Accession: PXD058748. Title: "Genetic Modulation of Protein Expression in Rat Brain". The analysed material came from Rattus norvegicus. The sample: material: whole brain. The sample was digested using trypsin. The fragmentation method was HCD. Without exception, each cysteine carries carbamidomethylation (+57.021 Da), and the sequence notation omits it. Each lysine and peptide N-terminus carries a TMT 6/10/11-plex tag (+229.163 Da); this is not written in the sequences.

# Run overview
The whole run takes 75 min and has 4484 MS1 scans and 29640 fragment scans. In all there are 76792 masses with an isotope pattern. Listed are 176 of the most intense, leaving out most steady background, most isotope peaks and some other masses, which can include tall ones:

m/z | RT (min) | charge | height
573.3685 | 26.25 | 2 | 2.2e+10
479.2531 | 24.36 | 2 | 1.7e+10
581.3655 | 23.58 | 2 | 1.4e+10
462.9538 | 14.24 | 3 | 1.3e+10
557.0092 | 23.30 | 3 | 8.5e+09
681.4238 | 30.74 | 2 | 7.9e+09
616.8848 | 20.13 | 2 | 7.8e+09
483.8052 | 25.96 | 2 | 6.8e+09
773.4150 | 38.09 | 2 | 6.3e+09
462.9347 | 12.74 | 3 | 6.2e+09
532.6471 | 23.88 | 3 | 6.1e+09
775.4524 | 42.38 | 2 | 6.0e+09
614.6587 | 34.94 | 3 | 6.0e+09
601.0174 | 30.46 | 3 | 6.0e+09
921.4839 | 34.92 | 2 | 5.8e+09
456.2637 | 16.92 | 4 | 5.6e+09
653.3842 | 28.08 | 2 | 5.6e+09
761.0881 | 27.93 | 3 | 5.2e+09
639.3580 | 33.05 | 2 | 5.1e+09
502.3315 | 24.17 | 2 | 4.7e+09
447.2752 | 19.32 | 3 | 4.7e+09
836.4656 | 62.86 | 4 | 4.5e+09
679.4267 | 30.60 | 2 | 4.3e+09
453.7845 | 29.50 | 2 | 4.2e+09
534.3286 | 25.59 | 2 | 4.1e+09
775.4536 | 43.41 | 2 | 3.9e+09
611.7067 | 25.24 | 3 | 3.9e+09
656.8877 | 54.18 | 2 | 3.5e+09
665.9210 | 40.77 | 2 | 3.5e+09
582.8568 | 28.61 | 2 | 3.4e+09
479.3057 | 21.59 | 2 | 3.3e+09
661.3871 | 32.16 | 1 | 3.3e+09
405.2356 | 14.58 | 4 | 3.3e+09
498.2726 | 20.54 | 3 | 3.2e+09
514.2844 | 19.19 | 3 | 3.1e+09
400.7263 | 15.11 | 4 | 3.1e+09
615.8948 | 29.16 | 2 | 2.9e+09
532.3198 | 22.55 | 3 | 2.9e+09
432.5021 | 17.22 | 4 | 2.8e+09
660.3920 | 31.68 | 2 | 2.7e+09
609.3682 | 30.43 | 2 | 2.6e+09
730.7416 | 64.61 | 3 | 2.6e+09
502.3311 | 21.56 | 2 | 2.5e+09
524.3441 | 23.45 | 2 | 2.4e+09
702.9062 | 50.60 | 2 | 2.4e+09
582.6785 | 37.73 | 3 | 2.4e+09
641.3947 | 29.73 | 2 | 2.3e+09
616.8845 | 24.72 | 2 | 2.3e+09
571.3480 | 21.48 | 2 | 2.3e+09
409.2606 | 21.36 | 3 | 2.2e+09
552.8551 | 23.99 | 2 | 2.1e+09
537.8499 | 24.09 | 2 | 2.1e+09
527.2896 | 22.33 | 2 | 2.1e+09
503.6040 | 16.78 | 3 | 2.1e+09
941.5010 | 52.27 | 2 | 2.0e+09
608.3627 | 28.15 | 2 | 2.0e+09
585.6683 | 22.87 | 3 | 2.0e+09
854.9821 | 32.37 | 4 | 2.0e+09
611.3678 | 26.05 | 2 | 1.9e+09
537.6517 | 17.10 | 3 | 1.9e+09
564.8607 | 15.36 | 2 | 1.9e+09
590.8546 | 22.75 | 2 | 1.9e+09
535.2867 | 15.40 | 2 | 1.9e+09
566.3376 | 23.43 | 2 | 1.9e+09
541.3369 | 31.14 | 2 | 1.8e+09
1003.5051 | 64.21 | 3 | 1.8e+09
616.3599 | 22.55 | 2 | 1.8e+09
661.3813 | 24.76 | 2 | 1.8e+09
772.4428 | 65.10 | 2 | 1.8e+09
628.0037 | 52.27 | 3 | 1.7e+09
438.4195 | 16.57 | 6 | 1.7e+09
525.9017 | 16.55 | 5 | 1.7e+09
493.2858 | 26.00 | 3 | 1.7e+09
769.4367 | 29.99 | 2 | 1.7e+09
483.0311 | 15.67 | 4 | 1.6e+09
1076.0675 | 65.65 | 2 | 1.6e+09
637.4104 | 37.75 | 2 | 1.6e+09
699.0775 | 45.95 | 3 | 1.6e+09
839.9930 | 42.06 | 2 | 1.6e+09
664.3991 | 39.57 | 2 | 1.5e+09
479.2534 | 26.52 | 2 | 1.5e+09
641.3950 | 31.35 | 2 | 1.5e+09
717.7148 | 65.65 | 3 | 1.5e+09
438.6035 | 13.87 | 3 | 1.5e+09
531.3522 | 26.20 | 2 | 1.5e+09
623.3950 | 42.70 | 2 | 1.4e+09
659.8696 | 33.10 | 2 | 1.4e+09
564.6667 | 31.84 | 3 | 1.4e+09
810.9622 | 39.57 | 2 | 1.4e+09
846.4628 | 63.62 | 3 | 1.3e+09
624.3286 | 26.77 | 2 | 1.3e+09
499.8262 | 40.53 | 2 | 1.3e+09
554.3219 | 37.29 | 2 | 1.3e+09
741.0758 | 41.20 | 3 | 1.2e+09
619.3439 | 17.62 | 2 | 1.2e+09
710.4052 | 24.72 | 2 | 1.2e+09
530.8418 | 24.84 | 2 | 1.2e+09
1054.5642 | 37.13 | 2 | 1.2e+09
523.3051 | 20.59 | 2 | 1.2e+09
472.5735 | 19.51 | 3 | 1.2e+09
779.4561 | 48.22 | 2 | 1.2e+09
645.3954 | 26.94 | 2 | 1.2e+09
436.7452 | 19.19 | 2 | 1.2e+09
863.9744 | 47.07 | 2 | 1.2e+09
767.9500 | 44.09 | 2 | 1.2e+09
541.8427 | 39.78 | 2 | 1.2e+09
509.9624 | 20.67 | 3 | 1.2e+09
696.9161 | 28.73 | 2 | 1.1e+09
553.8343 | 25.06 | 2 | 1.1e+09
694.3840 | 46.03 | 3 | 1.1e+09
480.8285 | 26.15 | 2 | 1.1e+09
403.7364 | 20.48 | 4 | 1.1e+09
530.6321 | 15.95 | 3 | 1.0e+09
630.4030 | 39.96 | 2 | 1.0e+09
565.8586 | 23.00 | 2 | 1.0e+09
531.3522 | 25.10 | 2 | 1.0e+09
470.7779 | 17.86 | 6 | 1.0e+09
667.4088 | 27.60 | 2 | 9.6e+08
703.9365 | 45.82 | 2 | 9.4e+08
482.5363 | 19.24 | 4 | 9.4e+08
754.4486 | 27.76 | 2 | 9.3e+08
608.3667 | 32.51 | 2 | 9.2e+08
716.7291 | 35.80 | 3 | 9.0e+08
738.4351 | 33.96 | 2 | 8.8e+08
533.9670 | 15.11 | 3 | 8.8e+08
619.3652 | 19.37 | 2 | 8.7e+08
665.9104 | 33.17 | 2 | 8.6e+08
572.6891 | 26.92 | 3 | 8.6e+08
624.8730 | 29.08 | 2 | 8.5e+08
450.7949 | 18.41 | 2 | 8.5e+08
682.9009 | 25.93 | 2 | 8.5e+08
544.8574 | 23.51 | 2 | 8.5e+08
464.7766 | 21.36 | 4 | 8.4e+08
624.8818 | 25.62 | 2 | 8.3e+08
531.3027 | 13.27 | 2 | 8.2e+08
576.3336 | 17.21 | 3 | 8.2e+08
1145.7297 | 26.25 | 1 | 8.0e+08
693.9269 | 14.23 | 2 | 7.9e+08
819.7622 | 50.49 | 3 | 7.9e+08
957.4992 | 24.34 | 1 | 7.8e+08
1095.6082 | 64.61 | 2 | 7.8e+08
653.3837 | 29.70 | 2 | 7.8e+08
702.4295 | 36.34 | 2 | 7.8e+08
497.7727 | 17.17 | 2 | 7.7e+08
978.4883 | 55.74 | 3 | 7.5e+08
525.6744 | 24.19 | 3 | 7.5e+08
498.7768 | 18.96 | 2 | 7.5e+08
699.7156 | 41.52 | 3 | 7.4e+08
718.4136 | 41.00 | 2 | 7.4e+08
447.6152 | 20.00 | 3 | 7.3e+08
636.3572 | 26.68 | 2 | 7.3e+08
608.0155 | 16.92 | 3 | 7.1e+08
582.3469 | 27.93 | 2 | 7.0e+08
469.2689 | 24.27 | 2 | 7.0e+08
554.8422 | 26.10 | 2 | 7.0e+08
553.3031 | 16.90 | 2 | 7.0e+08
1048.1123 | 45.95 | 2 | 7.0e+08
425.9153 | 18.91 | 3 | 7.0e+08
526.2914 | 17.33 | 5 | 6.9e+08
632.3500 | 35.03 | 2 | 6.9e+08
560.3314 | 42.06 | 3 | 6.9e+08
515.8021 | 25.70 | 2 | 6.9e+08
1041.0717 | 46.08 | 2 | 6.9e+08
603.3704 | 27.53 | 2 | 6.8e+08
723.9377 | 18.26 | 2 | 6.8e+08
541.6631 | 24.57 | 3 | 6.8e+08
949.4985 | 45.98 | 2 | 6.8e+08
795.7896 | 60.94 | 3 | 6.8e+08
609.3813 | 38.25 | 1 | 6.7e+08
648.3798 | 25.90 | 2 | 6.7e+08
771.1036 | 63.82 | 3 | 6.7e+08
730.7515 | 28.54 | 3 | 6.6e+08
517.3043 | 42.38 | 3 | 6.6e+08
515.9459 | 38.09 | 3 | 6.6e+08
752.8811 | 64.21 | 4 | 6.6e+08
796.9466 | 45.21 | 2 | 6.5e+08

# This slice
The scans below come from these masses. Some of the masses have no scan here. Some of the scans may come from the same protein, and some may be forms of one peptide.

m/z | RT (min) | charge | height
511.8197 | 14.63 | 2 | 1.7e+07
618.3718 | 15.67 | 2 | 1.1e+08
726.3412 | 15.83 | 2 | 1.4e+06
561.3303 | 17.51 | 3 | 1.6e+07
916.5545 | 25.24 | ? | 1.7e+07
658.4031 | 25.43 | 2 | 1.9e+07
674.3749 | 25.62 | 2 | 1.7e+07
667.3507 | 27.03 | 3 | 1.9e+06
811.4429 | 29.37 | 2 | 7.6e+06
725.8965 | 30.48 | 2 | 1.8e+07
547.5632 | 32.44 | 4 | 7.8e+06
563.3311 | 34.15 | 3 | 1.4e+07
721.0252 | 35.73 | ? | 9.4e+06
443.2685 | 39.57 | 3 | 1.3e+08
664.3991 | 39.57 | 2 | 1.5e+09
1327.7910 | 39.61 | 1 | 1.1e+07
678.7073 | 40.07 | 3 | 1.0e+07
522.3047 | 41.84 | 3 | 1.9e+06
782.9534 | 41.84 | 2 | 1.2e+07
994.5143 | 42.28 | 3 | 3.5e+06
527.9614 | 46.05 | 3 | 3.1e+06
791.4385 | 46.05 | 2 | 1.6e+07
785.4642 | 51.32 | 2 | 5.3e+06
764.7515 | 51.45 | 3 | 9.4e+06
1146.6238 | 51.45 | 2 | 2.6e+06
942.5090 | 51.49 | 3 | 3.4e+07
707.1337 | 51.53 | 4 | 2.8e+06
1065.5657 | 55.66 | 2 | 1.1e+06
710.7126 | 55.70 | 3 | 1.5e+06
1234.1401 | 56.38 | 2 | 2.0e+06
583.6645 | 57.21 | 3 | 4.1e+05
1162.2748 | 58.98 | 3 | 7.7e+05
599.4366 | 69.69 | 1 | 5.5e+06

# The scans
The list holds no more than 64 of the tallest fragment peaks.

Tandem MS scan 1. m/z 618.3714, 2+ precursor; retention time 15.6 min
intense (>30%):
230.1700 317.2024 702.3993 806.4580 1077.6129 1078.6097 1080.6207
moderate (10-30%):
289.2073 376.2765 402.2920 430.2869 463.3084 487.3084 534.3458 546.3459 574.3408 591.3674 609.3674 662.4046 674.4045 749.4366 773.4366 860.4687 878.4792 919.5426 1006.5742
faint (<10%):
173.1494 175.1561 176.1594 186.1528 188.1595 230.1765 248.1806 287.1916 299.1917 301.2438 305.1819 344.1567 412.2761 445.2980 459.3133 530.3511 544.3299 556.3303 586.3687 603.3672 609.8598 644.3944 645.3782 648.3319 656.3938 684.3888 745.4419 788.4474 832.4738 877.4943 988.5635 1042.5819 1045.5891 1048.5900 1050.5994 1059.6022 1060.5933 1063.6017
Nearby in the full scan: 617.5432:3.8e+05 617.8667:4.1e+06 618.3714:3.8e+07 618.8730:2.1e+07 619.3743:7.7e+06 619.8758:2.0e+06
What each peak is:
whole tag 230.1700
a1 289.2073
b1 317.2024
internal GSQA 344.1567
y1 376.2765
a2 402.2920
b2-18 412.2761
b2 430.2869
y2-18 445.2980
a3 459.3133
y2 463.3084
b3 487.3084
y3 534.3458
a4 546.3459
b4-18 556.3303
b4 574.3408
p-18^2 609.3674
p-17^2 609.8598
y4-18 644.3944
y4-17 645.3782
y4 662.4046
a5 674.4045
b5-18 684.3888
b5 702.3993
a6 745.4419
y5 749.4366
b6 773.4366
y6-18 788.4474
y6 806.4580
a7 832.4738
b7 860.4687
y7 919.5426
Proposed sequence: SLGSQASK [confident, 99%]
Source protein: protein-ribulosamine 3-kinase (Fn3k, D3ZZU8)

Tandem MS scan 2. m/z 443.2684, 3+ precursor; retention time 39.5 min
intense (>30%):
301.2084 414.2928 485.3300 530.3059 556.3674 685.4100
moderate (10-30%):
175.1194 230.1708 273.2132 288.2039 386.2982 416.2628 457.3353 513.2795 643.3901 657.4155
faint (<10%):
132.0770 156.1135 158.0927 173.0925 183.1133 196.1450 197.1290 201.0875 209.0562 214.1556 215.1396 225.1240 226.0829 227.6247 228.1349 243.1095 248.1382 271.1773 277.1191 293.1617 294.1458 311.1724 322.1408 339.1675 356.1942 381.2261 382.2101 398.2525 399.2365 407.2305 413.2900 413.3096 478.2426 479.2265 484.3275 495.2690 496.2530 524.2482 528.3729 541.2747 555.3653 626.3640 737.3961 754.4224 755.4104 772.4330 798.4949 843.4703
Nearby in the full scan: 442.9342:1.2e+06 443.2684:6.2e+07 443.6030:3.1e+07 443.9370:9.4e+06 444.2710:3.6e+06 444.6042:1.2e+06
What each peak is:
y1-17 158.0927
internal AE-28 173.0925
y1 175.1194
internal AE 201.0875
internal LN 228.1349
whole tag 230.1708
internal NQ 243.1095
y2-17 271.1773
a1 273.2132
y2 288.2039
b1 301.2084
internal LNQ 356.1942
a2 386.2982
y3-18 398.2525
y3-17 399.2365
b2 414.2928
y3 416.2628
a3 457.3353
b3 485.3300
y4-17 513.2795
a4 528.3729
y4 530.3059
b4 556.3674
y5-17 626.3640
y5 643.3901
a5 657.4155
b5 685.4100
y6-18 754.4224
y6-17 755.4104
y6 772.4330
b6 798.4949
y7 843.4703
Proposed sequence: ALAAELNQLR [confident, 99%]
Source protein: Glial fibrillary acidic protein (Gfap, P47819)

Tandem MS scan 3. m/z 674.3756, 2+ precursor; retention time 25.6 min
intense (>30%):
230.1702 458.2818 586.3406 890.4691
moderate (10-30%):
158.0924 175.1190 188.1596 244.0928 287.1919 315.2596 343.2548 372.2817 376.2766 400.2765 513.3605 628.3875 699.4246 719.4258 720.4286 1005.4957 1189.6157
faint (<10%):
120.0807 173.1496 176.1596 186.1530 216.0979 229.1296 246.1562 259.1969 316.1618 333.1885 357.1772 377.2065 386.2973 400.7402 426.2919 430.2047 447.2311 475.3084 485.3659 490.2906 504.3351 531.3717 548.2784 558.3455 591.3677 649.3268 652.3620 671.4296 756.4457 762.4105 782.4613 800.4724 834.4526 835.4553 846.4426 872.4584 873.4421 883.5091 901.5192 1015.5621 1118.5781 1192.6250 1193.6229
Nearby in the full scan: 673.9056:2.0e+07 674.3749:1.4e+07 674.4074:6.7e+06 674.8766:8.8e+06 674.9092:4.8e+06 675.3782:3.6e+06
What each peak is:
y1-17 158.0924
y1 175.1190
internal TN 216.0979
y2-17 229.1296
whole tag 230.1702
internal DQ 244.0928
y2 246.1562
a1 315.2596
y3-17 316.1618
y3 333.1885
b1 343.2548
internal DQL 357.1772
y4-17 430.2047
y4 447.2311
b2 458.2818
y5 548.2784
a3 558.3455
b3 586.3406
y6 649.3268
a4 671.4296
b4 699.4246
y7 762.4105
b5-18 782.4613
b5 800.4724
y8-18 872.4584
y8-17 873.4421
b6-18 883.5091
y8 890.4691
b6 901.5192
y9 1005.4957
b7 1015.5621
Proposed sequence: LDQLTTNSAR [confident, 99%]
Source protein: Glial fibrillary acidic protein (Gfap, P47819)

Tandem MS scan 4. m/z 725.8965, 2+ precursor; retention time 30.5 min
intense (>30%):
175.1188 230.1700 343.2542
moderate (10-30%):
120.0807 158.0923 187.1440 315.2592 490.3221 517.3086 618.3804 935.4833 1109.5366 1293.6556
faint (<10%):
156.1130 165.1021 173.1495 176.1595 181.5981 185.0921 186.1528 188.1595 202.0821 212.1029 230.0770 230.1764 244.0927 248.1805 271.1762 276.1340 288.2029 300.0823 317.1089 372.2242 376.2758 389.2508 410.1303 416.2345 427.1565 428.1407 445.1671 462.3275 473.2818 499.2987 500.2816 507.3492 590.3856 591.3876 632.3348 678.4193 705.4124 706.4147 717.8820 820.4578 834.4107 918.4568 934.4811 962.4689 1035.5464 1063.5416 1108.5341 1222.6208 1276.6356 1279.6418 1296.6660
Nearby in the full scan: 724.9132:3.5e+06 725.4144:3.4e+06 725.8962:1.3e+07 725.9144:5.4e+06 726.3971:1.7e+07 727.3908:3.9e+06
What each peak is:
Imm-F 120.0807
y1-17 158.0923
y1 175.1188
internal SN 202.0821
internal ND 230.0770
whole tag 230.1700
internal DQ 244.0927
y2-17 271.1762
internal FQ 276.1340
y2 288.2029
a1 315.2592
internal SND 317.1089
b1 343.2542
y3-17 372.2242
y3 389.2508
internal QSND 445.1671
a2 462.3275
b2 490.3221
y4-18 499.2987
y4-17 500.2816
y4 517.3086
a3 590.3856
b3 618.3804
y5 632.3348
b4 705.4124
b6 934.4811
y9 1108.5341
Proposed sequence: LFQSNDQTLR [confident, 99%]
Source protein: Coatomer subunit gamma (Copg2, A0ABK0L4I3)

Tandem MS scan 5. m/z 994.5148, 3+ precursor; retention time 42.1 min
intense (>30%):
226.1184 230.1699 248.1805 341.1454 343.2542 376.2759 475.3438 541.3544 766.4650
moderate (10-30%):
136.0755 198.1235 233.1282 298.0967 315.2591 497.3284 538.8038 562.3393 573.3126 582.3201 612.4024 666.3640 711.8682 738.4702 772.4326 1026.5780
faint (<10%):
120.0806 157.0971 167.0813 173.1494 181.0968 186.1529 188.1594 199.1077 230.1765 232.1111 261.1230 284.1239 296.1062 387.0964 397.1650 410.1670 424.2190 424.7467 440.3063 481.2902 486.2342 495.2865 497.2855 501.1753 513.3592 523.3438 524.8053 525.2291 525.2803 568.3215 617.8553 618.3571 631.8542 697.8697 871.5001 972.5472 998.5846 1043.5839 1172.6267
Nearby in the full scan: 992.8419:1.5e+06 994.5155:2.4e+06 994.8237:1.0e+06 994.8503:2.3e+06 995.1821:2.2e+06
What each peak is:
Imm-Y 136.0755
whole tag 230.1699
a1 315.2591
internal PQD 341.1454
b1 343.2542
y1 376.2759
internal VCH 397.1650
internal PTPQ 424.2190
b2 440.3063
y2 475.3438
internal PQPY 486.2342
internal PQDC 501.1753
a3 513.3592
b3-18 523.3438
internal PSPQD 525.2291
b3 541.3544
y3 612.4024
a5 738.4702
b5 766.4650
y4 772.4326
y5 871.5001
y6 972.5472
a7 998.5846
b7 1026.5780
y7 1043.5839
y8 1172.6267
Proposed sequence: LPTPQPYPSPQDCVEATVCHVK [confident, 99%]
Source protein: Apoptosis-inducing factor 3 (Aifm3, D3ZF03)

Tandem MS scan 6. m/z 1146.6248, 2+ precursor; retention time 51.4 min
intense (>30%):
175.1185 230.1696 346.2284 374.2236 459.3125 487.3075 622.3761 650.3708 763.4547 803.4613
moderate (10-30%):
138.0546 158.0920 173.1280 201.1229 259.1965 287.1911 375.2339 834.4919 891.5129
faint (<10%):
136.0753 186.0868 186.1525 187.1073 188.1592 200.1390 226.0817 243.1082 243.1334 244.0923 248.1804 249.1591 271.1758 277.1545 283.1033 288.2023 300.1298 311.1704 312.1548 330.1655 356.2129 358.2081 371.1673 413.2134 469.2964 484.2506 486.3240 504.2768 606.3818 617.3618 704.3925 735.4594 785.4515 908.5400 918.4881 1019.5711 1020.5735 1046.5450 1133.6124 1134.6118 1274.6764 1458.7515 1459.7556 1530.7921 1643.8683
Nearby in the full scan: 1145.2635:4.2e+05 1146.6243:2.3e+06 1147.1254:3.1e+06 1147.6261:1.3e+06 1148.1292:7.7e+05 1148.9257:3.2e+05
What each peak is:
Imm-Y 136.0753
y1-17 158.0920
internal SI-28 173.1280
y1 175.1185
internal GQ 186.0868
internal VS 187.1073
internal SI 201.1229
whole tag 230.1696
internal QN 243.1082
internal LE 243.1334
internal QD 244.0923
internal IY-28 249.1591
a1 259.1965
y2-17 271.1758
internal IY 277.1545
b1 287.1911
y2 288.2023
internal GQN 300.1298
internal SLE-18 312.1548
internal SLE 330.1655
a2 346.2284
b2-18 356.2129
y3-17 358.2081
internal AGQN 371.1673
b2 374.2236
y3 375.2339
internal GQNI 413.2134
a3 459.3125
b3-18 469.2964
internal QNIQ 484.2506
b3 487.3075
y4 504.2768
y5 617.3618
a4 622.3761
b4 650.3708
y6 704.3925
a5 735.4594
b5 763.4547
y7-18 785.4515
y7 803.4613
b6 834.4919
b7 891.5129
y8 918.4881
b8 1019.5711
b8 M+1 1020.5735
y9 1046.5450
b9 1133.6124
b9 M+1 1134.6118
y13 1458.7515
y13 M+1 1459.7556
Proposed sequence: GSIYLAGQNIQDVSLESLR [confident, 99%]
Source protein: Iron-sulfur clusters transporter ABCB7, mitochondrial (Abcb7, Q704E8)

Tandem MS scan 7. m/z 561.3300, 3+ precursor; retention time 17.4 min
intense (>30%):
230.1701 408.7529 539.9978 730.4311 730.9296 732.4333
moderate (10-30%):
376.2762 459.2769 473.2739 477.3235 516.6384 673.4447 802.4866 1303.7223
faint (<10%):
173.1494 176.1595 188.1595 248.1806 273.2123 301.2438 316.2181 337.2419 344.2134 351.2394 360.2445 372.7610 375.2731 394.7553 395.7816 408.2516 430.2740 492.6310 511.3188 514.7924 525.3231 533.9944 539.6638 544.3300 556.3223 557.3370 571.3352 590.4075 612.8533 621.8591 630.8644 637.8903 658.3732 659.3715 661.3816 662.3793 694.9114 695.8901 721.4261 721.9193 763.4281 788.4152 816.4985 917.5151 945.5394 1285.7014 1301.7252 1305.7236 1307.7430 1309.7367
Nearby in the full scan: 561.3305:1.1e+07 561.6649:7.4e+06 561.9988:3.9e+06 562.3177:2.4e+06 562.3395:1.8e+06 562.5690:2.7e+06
What each peak is:
whole tag 230.1701
a1 316.2181
b1 344.2134
b2^2 351.2394
y1 376.2762
b3^2 408.7529
b4^2 473.2739
y2 477.3235
p-64^3 539.9978
y3 590.4075
y7-17^2 661.3816
y4-64 673.4447
y5-64 802.4866
b3 816.4985
y6-64 917.5151
b4 945.5394
Proposed sequence: NKDEM[Oxidation]LTK [confident, 99%]
Source protein: Reticulocalbin-1 (Rcn1, D3ZUB0)

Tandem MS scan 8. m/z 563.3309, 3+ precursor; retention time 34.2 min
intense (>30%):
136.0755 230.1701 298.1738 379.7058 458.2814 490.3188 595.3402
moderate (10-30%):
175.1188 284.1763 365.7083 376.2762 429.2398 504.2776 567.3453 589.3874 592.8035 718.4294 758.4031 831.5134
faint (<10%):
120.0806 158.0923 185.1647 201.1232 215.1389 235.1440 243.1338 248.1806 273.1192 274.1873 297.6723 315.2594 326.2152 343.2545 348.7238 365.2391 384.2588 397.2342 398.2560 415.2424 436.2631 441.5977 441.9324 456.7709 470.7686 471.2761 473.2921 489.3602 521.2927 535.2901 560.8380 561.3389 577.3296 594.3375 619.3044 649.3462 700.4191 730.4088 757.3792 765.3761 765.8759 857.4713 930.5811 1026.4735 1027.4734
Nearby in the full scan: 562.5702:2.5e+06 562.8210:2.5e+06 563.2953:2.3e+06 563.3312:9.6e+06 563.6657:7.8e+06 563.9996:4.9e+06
What each peak is:
Imm-Y 136.0755
internal IE-28 215.1389
whole tag 230.1701
internal IE 243.1338
b3^2 298.1738
a1 315.2594
b1 343.2545
y1 376.2762
b4^2 379.7058
b5^2 429.2398
b2 458.2814
y2-17 473.2921
y2 490.3188
a3 567.3453
b3-18 577.3296
y3 589.3874
b3 595.3402
y4-18 700.4191
y4 718.4294
a4 730.4088
b4 758.4031
y5 831.5134
b5 857.4713
y6 930.5811
Proposed sequence: IDHYVIEVNK [confident, 99%]
Source protein: Rabenosyn, RAB effector (Rbsn, D3ZL11)

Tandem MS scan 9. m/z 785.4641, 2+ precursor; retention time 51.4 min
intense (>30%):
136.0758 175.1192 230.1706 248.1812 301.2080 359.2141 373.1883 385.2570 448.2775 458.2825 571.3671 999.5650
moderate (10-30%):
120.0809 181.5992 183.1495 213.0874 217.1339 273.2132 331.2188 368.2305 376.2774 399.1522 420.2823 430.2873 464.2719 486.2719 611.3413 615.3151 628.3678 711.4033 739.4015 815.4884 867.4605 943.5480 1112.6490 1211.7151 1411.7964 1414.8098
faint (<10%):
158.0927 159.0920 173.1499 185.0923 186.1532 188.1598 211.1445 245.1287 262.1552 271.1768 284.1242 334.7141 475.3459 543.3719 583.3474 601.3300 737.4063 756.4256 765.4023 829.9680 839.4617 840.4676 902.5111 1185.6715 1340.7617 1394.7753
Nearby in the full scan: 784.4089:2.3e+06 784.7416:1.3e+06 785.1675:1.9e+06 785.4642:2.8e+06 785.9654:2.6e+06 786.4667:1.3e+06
What each peak is:
Imm-F 120.0809
y1-17 158.0927
y1 175.1192
whole tag 230.1706
y2-17 271.1768
a1 331.2188
b1 359.2141
y3-17 368.2305
internal PFQ 373.1883
y3 385.2570
a2 430.2873
b2 458.2825
internal LPFQ 486.2719
a3 543.3719
b3 571.3671
internal PFQLE 615.3151
b5 815.4884
y7 902.5111
b6 943.5480
y8 999.5650
y9 1112.6490
b8 1185.6715
y10 1211.7151
Proposed sequence: EVLPFQLEPIR [confident, 99%]
Source protein: Rabenosyn, RAB effector (Rbsn, D3ZL11)

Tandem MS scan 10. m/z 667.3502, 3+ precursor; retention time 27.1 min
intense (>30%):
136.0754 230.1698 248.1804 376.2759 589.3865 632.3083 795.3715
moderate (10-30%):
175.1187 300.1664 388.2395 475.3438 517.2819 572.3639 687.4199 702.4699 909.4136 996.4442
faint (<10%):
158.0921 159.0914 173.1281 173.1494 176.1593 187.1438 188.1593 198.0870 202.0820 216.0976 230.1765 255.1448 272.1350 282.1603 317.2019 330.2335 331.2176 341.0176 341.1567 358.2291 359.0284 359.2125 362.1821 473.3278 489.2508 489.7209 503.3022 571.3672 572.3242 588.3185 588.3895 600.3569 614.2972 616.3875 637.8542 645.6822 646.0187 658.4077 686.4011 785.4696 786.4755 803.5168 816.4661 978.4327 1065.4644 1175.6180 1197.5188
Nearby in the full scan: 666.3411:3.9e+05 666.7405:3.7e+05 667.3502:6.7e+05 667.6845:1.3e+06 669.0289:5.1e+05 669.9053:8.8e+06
What each peak is:
Imm-Y 136.0754
internal NT-18 198.0870
internal NS 202.0820
internal NT 216.0976
whole tag 230.1698
b1 317.2019
y1 376.2759
b2 388.2395
y2 475.3438
b3 517.2819
y3-17 572.3639
y3 589.3865
b4-18 614.2972
b4 632.3083
y4 702.4699
b5 795.3715
y5 803.5168
b6 909.4136
b7-18 978.4327
b7 996.4442
b8-18 1065.4644
b9 1197.5188
Proposed sequence: SAEDYNSSNTLNVK [confident, 99%]
Source protein: Serine/threonine-protein kinase PAK 1 (Pak1, P35465)

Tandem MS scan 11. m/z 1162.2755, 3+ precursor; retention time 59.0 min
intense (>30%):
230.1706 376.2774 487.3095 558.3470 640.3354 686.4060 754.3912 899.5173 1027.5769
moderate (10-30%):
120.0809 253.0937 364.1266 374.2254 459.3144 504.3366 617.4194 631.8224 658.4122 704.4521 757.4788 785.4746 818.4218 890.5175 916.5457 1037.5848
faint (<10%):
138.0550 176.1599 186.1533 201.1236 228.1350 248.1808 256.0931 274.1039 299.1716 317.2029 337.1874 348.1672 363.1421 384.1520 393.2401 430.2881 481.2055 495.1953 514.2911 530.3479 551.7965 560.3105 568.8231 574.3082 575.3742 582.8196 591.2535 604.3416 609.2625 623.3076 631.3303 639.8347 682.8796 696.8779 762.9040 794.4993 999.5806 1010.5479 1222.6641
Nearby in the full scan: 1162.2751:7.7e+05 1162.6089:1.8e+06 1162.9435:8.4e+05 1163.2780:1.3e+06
What each peak is:
Imm-F 120.0809
internal SL 201.1236
internal QV 228.1350
whole tag 230.1706
internal HD 253.0937
internal SDA-18 256.0931
internal SDA 274.1039
internal AQV 299.1716
b1 317.2029
b2 374.2254
y1 376.2774
a3 459.3144
internal HDID 481.2055
b3 487.3095
internal NQHD 495.1953
y2 504.3366
a4 530.3479
b4 558.3470
b9-17^2 574.3082
b9^2 582.8196
y3 617.4194
b10-18^2 631.3303
b10-17^2 631.8224
b10^2 640.3354
a5 658.4122
b5 686.4060
b11^2 696.8779
y4 704.4521
b12^2 754.3912
a6 757.4788
b6 785.4746
b13^2 818.4218
y6 890.5175
b7 899.5173
a8 999.5806
b8-17 1010.5479
b8 1027.5769
y7 1037.5848
y9 1222.6641
Proposed sequence: SGLAQVNQHDIDQLQSDAINAFGESLQK [confident, 99%]
Source protein: Nucleoporin 205 (Nup205, A0A8I5ZJ67)

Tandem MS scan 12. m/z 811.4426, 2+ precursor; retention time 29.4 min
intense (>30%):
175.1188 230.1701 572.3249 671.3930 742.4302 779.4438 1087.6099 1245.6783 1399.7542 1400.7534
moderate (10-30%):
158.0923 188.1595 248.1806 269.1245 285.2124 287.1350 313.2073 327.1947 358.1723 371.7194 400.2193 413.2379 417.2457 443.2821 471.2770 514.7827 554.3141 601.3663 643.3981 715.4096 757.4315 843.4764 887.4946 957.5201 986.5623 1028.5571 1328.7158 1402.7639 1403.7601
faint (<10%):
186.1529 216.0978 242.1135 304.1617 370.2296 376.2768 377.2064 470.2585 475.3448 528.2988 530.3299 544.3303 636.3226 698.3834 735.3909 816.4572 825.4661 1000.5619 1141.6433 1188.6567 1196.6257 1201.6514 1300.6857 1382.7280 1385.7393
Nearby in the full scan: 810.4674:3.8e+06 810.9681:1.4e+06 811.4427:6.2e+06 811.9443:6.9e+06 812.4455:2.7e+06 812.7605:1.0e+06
What each peak is:
y1-17 158.0923
y1 175.1188
whole tag 230.1701
y2-17 287.1350
y2 304.1617
internal ATNA 358.1723
b2-64 370.2296
b1 377.2064
y3-17 400.2193
y3 417.2457
b3-64 471.2770
y4 530.3299
b4-64 572.3249
y5 601.3663
b4 636.3226
b5-64 671.3930
y6-17 698.3834
y6 715.4096
b5 735.3909
b6-64 742.4302
p-64^2 779.4438
y7 816.4572
b7-64 843.4764
y8 887.4946
b8-64 957.5201
y9 986.5623
b9-64 1028.5571
y10 1087.6099
b10-64 1141.6433
y11 1188.6567
y12 1245.6783
Proposed sequence: M[Oxidation]GTTVATNALLER [confident, 99%]
Source protein: 5-oxoprolinase (Oplah, P97608)

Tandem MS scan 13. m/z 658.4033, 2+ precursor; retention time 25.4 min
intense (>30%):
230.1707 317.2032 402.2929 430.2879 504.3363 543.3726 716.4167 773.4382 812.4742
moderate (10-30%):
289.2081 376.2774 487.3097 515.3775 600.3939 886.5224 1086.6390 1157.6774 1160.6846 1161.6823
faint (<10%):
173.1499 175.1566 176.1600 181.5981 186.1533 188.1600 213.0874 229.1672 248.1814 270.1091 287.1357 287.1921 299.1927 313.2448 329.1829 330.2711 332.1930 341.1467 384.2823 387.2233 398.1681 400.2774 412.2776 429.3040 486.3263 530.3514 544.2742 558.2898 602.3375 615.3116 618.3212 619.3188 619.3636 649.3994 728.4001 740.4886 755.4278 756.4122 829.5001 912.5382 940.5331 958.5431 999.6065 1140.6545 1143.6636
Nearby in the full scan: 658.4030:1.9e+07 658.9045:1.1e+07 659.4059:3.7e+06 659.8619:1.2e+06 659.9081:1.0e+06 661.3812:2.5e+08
What each peak is:
internal PD 213.0874
whole tag 230.1707
internal GPD 270.1091
a1 289.2081
b1 317.2032
internal PDQ 341.1467
y1 376.2774
y5^2 387.2233
internal GPDQ 398.1681
a2 402.2929
b2-18 412.2776
b2 430.2879
y2-18 486.3263
y2-17 487.3097
y2 504.3363
a3 515.3775
b3 543.3726
b4 600.3939
y3-17 602.3375
y3 619.3636
p-18^2 649.3994
y4 716.4167
y5-18 755.4278
y5-17 756.4122
y5 773.4382
b6 812.4742
y6 886.5224
a7 912.5382
b7 940.5331
y7 999.6065
Proposed sequence: SLIGPDQK [confident, 99%]
Source protein: Dedicator of cytokinesis 7 (Dock7, A0A8I6ACL2)

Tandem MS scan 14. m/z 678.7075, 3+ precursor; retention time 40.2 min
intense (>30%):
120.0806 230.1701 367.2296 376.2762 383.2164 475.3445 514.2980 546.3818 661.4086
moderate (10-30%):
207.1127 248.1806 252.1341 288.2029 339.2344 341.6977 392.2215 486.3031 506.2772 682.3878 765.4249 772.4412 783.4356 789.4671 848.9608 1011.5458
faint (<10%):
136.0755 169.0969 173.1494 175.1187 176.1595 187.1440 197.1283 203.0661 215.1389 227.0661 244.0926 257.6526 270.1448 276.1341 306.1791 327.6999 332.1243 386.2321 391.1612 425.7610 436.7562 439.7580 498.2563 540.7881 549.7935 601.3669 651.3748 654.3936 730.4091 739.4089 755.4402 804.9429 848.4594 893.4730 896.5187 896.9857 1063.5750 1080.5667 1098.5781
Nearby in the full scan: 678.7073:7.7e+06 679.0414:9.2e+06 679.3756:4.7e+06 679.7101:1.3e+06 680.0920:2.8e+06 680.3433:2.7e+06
What each peak is:
Imm-F 120.0806
internal PA 169.0969
internal TI-28 187.1440
internal TI-18 197.1283
internal DS 203.0661
internal TI 215.1389
whole tag 230.1701
internal QD 244.0926
internal PAT-18 252.1341
b2^2 257.6526
internal PAT 270.1448
internal FQ 276.1341
b3^2 306.1791
a1 339.2344
b4^2 341.6977
b1 367.2296
y1 376.2762
b5-18^2 383.2164
y5-18^2 386.2321
internal FQD 391.1612
b5^2 392.2215
b6-18^2 439.7580
y2 475.3445
a2 486.3031
internal PATID 498.2563
b7^2 506.2772
b2 514.2980
b8-18^2 540.7881
y3 546.3818
b8^2 549.7935
a4 654.3936
y4 661.4086
b4 682.3878
a5 755.4402
b5-18 765.4249
y5-17 772.4412
b5 783.4356
y5 789.4671
b6 896.5187
b7 1011.5458
b8-18 1080.5667
b8 1098.5781
Proposed sequence: HFPATIDSFQDAVK [confident, 99%]
Source protein: Brefeldin A-inhibited guanine nucleotide-exchange protein 1 (Arfgef1, D4A631)

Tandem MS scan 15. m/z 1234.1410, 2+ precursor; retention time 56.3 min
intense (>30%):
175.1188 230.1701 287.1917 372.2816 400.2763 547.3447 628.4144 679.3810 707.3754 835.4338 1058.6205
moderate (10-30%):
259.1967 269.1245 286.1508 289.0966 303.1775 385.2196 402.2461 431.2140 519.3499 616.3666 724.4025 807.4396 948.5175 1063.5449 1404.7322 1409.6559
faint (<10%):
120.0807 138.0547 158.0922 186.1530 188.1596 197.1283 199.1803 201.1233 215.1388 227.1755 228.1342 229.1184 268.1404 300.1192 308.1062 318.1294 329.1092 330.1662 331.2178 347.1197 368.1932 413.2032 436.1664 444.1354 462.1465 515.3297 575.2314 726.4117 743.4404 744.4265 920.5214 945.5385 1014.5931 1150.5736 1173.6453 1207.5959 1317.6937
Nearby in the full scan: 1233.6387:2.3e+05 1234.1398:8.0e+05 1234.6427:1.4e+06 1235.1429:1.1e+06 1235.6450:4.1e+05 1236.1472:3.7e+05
What each peak is:
Imm-F 120.0807
y1-17 158.0922
y1 175.1188
internal LT-18 197.1283
internal LI-28 199.1803
internal ID-28 201.1233
internal LT 215.1388
internal LI 227.1755
internal VQ 228.1342
internal ID 229.1184
whole tag 230.1701
a1 259.1967
y2-17 286.1508
b1 287.1917
internal CQ 289.0966
internal TTD-18 300.1192
y2 303.1775
internal FC 308.1062
internal TTD 318.1294
internal DLT 330.1662
internal DSGS 347.1197
a2 372.2816
y3-17 385.2196
b2 400.2763
y3 402.2461
internal DLTT 431.2140
internal FCQ 436.1664
y4 515.3297
a3 519.3499
b3 547.3447
y5 628.4144
a4 679.3810
b4 707.3754
y6-17 726.4117
y6 743.4404
a5 807.4396
b5 835.4338
a6 920.5214
y8 945.5385
b6 948.5175
y9 1058.6205
b7 1063.5449
b8 1150.5736
y10 1173.6453
b9 1207.5959
y12 1317.6937
y13 1404.7322
b11 1409.6559
Proposed sequence: GIFCQIDSGSDLTTDLIVQR [confident, 99%]
Source protein: Ethanolamine-phosphate cytidylyltransferase (Pcyt2, O88637)

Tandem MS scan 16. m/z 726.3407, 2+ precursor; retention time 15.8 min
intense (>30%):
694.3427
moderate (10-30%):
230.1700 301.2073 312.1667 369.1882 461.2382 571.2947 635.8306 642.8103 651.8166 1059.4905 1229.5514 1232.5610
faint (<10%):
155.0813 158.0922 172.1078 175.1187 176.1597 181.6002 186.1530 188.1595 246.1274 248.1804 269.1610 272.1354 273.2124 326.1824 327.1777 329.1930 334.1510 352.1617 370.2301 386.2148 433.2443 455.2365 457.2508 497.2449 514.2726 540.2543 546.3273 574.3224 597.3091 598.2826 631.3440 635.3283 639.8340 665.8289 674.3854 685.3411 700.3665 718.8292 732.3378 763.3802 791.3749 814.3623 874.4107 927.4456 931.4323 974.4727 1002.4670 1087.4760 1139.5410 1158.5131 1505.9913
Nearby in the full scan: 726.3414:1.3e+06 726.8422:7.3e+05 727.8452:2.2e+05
What each peak is:
y1-17 158.0922
y1 175.1187
whole tag 230.1700
a1 273.2124
b1 301.2073
y3-17 312.1667
y3 329.1930
y4-17 369.1882
y4 386.2148
a2 433.2443
y5 457.2508
b2 461.2382
y6-17 497.2449
y6 514.2726
a3 546.3273
b3 574.3224
y7-64 597.3091
b4 631.3440
p-64^2 694.3427
a5 763.3802
b5 791.3749
y9-64 814.3623
b6-64 874.4107
y10-64 927.4456
b7-64 931.4323
b8-64 1002.4670
b9-64 1059.4905
y11-64 1087.4760
Proposed sequence: ACLGCM[Oxidation]GAGPGR [confident, 99%]
Source protein: Protein disulfide isomerase Creld1 (Creld1, Q4V7F2)

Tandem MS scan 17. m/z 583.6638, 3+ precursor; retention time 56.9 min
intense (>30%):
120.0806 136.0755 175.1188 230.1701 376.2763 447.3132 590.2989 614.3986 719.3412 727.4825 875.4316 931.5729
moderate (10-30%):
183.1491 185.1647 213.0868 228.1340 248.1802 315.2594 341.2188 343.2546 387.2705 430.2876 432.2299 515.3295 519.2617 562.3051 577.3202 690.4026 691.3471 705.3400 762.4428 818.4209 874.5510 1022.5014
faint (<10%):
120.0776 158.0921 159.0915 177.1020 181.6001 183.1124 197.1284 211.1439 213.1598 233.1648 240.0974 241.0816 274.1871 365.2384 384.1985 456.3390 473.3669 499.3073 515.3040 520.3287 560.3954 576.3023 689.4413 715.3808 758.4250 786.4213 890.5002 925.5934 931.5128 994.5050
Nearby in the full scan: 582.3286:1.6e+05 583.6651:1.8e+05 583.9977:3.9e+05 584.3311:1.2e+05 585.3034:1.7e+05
What each peak is:
Imm-F 120.0806
y1-17 158.0921
y1 175.1188
internal IV-28 185.1647
internal IV 213.1598
internal VQ 228.1340
whole tag 230.1701
y2 274.1871
internal IVQ 341.2188
y3 387.2705
b2 432.2299
y4 515.3295
b3 519.2617
a4 562.3051
b4 590.2989
y5 614.3986
a5 691.3471
b5 719.3412
y6 727.4825
y7 874.5510
b7 875.4316
y8 931.5729
a8 994.5050
b8 1022.5014
Proposed sequence: SDSAEVGFIVQLVR [confident, 99%]
Source protein: non-specific serine/threonine protein kinase (Mast3, A0A8I6A5R8)

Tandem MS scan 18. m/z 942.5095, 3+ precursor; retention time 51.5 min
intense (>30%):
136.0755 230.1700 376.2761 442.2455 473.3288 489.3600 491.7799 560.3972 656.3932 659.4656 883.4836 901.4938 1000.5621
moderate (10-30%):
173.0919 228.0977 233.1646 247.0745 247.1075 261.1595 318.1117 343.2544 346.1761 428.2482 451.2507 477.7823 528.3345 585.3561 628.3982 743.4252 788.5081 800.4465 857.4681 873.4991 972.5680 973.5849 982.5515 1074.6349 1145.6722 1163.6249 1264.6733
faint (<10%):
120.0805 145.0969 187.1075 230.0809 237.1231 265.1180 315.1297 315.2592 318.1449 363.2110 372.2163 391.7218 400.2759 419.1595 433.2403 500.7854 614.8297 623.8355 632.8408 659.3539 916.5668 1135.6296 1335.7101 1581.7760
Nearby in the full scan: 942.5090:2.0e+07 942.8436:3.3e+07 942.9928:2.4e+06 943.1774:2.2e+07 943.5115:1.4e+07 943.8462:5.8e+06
What each peak is:
Imm-Y 136.0755
internal TA-28 145.0969
internal TA 173.0919
whole tag 230.1700
internal YT-28 237.1231
internal MD 247.0745
internal YT-18 247.1075
internal YT 265.1180
internal GQE 315.1297
a1 315.2592
internal AMD 318.1117
b1 343.2544
y1 376.2761
b2 400.2759
internal TAMD 419.1595
y2 489.3600
b3 528.3345
y3 560.3972
b4 585.3561
a5 628.3982
b5 656.3932
y4 659.4656
b6 743.4252
y5 788.5081
b7 800.4465
a8 873.4991
b8-18 883.4836
b8 901.4938
y6 916.5668
a9 972.5680
y7 973.5849
b9-18 982.5515
b9 1000.5621
y8 1074.6349
a10 1135.6296
y9 1145.6722
b10 1163.6249
b11 1264.6733
b12 1335.7101
b14 1581.7760
Proposed sequence: IGQGASGTVYTAMDVATGQEVAIK [confident, 99%]
Source protein: Serine/threonine-protein kinase PAK 1 (Pak1, P35465)

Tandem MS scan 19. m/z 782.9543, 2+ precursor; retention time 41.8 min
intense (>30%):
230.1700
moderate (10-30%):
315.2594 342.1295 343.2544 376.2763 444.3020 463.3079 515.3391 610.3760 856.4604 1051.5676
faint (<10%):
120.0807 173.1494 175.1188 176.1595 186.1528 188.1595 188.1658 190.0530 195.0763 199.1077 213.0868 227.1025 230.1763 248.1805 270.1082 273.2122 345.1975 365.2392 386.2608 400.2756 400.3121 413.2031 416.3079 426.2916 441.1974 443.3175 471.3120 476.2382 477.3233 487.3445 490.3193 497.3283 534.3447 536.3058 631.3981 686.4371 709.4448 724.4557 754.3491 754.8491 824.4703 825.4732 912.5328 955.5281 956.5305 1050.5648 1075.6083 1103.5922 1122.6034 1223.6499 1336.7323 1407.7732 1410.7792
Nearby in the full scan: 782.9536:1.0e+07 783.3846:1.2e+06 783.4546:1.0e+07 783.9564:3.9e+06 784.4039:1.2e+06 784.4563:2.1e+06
What each peak is:
Imm-F 120.0807
internal PE-28 199.1077
internal PE 227.1025
whole tag 230.1700
a1 315.2594
internal PED 342.1295
b1 343.2544
y1 376.2763
a2 416.3079
b2-18 426.2916
internal PEDV 441.1974
b2 444.3020
y2 463.3079
a3 487.3445
b3-18 497.3283
b3 515.3391
y3 610.3760
y4 709.4448
y5 824.4703
b6 856.4604
b7 955.5281
y7 1050.5648
y8-18 1103.5922
Proposed sequence: LTAPEDVFSK [confident, 99%]
Source protein: Nucleoporin 205 (Nup205, A0A8I5ZJ67)

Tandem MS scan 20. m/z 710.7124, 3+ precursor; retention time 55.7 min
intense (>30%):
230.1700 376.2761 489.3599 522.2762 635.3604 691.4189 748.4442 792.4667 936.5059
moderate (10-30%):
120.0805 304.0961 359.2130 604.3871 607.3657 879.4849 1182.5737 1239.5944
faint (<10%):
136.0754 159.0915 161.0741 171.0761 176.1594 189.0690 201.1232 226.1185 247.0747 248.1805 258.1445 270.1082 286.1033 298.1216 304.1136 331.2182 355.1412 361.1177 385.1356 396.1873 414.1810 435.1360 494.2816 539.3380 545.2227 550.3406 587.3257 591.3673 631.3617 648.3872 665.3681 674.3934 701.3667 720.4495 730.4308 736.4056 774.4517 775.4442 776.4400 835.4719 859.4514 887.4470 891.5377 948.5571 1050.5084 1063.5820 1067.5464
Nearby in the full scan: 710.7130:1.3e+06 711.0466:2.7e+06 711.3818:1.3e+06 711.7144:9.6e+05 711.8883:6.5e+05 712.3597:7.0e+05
What each peak is:
Imm-Y 136.0754
internal MG-28 161.0741
internal MG 189.0690
internal VT 201.1232
whole tag 230.1700
internal MD 247.0747
internal GVT 258.1445
internal TSD-18 286.1033
internal GMD 304.0961
internal TSD 304.1136
a1 331.2182
b1 359.2130
internal GMDG 361.1177
y1 376.2761
internal MGMD 435.1360
y2 489.3599
a2 494.2816
b2 522.2762
y3 604.3871
a3 607.3657
b3 635.3604
y4-17 674.3934
y4 691.4189
a4 720.4495
b4-18 730.4308
b4 748.4442
y5-18 774.4517
y5-17 775.4442
y5 792.4667
b5 879.4849
y6 891.5377
b6 936.5059
y7 948.5571
y8 1063.5820
b7 1067.5464
b8 1182.5737
b9 1239.5944
Proposed sequence: EYLIMGMDGVTSDLK [confident, 99%]
Source protein: Complement C4 (C4, P08649)

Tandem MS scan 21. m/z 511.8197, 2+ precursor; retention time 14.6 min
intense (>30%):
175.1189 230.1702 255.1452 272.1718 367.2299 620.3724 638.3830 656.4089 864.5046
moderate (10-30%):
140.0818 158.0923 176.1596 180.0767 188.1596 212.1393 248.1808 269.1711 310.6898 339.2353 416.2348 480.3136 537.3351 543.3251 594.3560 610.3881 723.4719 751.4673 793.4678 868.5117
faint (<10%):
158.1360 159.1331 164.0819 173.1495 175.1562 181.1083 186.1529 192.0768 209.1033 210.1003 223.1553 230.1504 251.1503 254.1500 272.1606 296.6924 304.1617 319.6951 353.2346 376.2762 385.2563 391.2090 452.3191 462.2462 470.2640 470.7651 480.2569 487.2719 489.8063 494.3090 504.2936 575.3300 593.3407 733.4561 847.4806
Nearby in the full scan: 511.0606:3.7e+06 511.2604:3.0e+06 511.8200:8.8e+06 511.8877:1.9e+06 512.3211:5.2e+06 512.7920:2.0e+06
What each peak is:
y1-17 158.0923
y1 175.1189
whole tag 230.1702
internal LGT-18 254.1500
y2-17 255.1452
internal LGT 272.1606
y2 272.1718
b4-18^2 310.6898
b4^2 319.6951
a1 339.2353
b1 367.2299
y3 385.2563
a2 452.3191
b2 480.3136
b3 537.3351
y5 543.3251
a4 610.3881
b4-18 620.3724
b4 638.3830
y6 656.4089
a5 723.4719
b5-18 733.4561
b5 751.4673
Proposed sequence: HLGTIPR [confident, 99%]
Source protein: Glial fibrillary acidic protein (Gfap, P47819)

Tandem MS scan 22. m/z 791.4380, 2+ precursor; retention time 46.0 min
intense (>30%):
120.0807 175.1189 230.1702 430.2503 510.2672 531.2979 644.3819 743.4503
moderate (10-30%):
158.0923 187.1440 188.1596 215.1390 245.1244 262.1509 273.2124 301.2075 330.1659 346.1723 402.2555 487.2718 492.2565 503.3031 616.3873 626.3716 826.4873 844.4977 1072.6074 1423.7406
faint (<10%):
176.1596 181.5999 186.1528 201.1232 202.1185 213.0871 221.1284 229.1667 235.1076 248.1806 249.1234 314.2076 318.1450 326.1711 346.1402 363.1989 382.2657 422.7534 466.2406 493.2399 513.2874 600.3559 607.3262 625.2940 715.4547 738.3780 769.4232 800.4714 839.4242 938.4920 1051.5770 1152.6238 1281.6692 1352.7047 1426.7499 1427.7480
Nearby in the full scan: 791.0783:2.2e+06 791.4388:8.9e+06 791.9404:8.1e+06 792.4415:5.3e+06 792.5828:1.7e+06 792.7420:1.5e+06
What each peak is:
Imm-F 120.0807
y1-17 158.0923
y1 175.1189
internal TL-28 187.1440
internal VT 201.1232
internal TL 215.1390
internal FT-28 221.1284
whole tag 230.1702
y2-17 245.1244
internal FT 249.1234
y2 262.1509
a1 273.2124
b1 301.2075
internal TLV 314.2076
internal TLD 330.1659
y3-17 346.1723
y3 363.1989
a2 402.2555
b2 430.2503
y4-18 492.2565
y4-17 493.2399
a3 503.3031
y4 510.2672
b3-18 513.2874
b3 531.2979
a4 616.3873
y5 625.2940
b4-18 626.3716
b4 644.3819
a5 715.4547
y6 738.3780
b5 743.4503
b6-18 826.4873
y7 839.4242
b6 844.4977
y8 938.4920
y9 1051.5770
b8 1072.6074
y10 1152.6238
y11 1281.6692
Proposed sequence: AETLVTLDFTSR [confident, 99%]
Source protein: Lethal(2) giant larvae protein homolog 1 (Llgl1, Q8K4K5)

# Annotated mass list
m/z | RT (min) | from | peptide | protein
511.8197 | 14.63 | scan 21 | HLGTIPR | Gfap
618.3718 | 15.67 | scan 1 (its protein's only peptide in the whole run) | SLGSQASK | Fn3k (rests on one peptide)
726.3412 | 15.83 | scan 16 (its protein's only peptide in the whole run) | ACLGCM[Oxidation]GAGPGR | Creld1 (rests on one peptide)
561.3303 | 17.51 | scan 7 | NKDEM[Oxidation]LTK | Rcn1
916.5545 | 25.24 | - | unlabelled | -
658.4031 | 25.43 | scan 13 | SLIGPDQK | Dock7
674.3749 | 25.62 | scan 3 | LDQLTTNSAR | Gfap
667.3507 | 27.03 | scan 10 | SAEDYNSSNTLNVK | Pak1
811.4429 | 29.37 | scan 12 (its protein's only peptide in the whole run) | M[Oxidation]GTTVATNALLER | Oplah (rests on one peptide)
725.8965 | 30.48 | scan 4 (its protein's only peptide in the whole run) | LFQSNDQTLR | Copg2 (rests on one peptide)
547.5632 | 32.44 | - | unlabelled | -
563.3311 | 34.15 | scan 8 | IDHYVIEVNK | Rbsn
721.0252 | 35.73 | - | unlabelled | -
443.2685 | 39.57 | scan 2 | ALAAELNQLR | Gfap
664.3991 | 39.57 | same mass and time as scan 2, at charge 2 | ALAAELNQLR | Gfap
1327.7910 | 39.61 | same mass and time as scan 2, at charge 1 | ALAAELNQLR | Gfap
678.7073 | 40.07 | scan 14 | HFPATIDSFQDAVK | Arfgef1
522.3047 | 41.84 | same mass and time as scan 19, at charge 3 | LTAPEDVFSK | Nup205
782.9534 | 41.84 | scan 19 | LTAPEDVFSK | Nup205
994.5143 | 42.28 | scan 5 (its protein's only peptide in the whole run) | LPTPQPYPSPQDCVEATVCHVK | Aifm3 (rests on one peptide)
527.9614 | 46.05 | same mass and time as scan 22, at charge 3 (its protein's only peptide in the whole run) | AETLVTLDFTSR | Llgl1 (rests on one peptide)
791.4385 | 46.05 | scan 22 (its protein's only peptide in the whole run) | AETLVTLDFTSR | Llgl1 (rests on one peptide)
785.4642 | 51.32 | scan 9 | EVLPFQLEPIR | Rbsn
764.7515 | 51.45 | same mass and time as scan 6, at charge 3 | GSIYLAGQNIQDVSLESLR | Abcb7
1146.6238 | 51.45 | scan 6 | GSIYLAGQNIQDVSLESLR | Abcb7
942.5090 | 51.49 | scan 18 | IGQGASGTVYTAMDVATGQEVAIK | Pak1
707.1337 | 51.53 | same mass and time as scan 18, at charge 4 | IGQGASGTVYTAMDVATGQEVAIK | Pak1
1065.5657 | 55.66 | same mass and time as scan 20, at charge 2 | EYLIMGMDGVTSDLK | C4
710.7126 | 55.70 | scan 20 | EYLIMGMDGVTSDLK | C4
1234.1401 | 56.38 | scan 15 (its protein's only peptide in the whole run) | GIFCQIDSGSDLTTDLIVQR | Pcyt2 (rests on one peptide)
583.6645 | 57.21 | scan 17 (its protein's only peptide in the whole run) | SDSAEVGFIVQLVR | Mast3 (rests on one peptide)
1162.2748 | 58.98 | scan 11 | SGLAQVNQHDIDQLQSDAINAFGESLQK | Nup205
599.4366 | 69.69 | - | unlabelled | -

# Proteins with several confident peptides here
- Scans 2, 3 and 21: 3 peptides of Glial fibrillary acidic protein (Gfap, P47819). These scans cover residues 28-34, 94-103 and 125-134 of its 430 residues.
- Scans 8 and 9: 2 peptides of Rabenosyn, RAB effector (Rbsn, D3ZL11). These scans cover residues 113-122 and 552-562 of its 783 residues.
- Scans 10 and 18: 2 peptides of Serine/threonine-protein kinase PAK 1 (Pak1, P35465). These scans cover residues 149-162 and 275-298 of its 544 residues.
- Scans 11 and 19: 2 peptides of Nucleoporin 205 (Nup205, A0A8I5ZJ67). These scans cover residues 1493-1502 and 1987-2014 of its 2049 residues.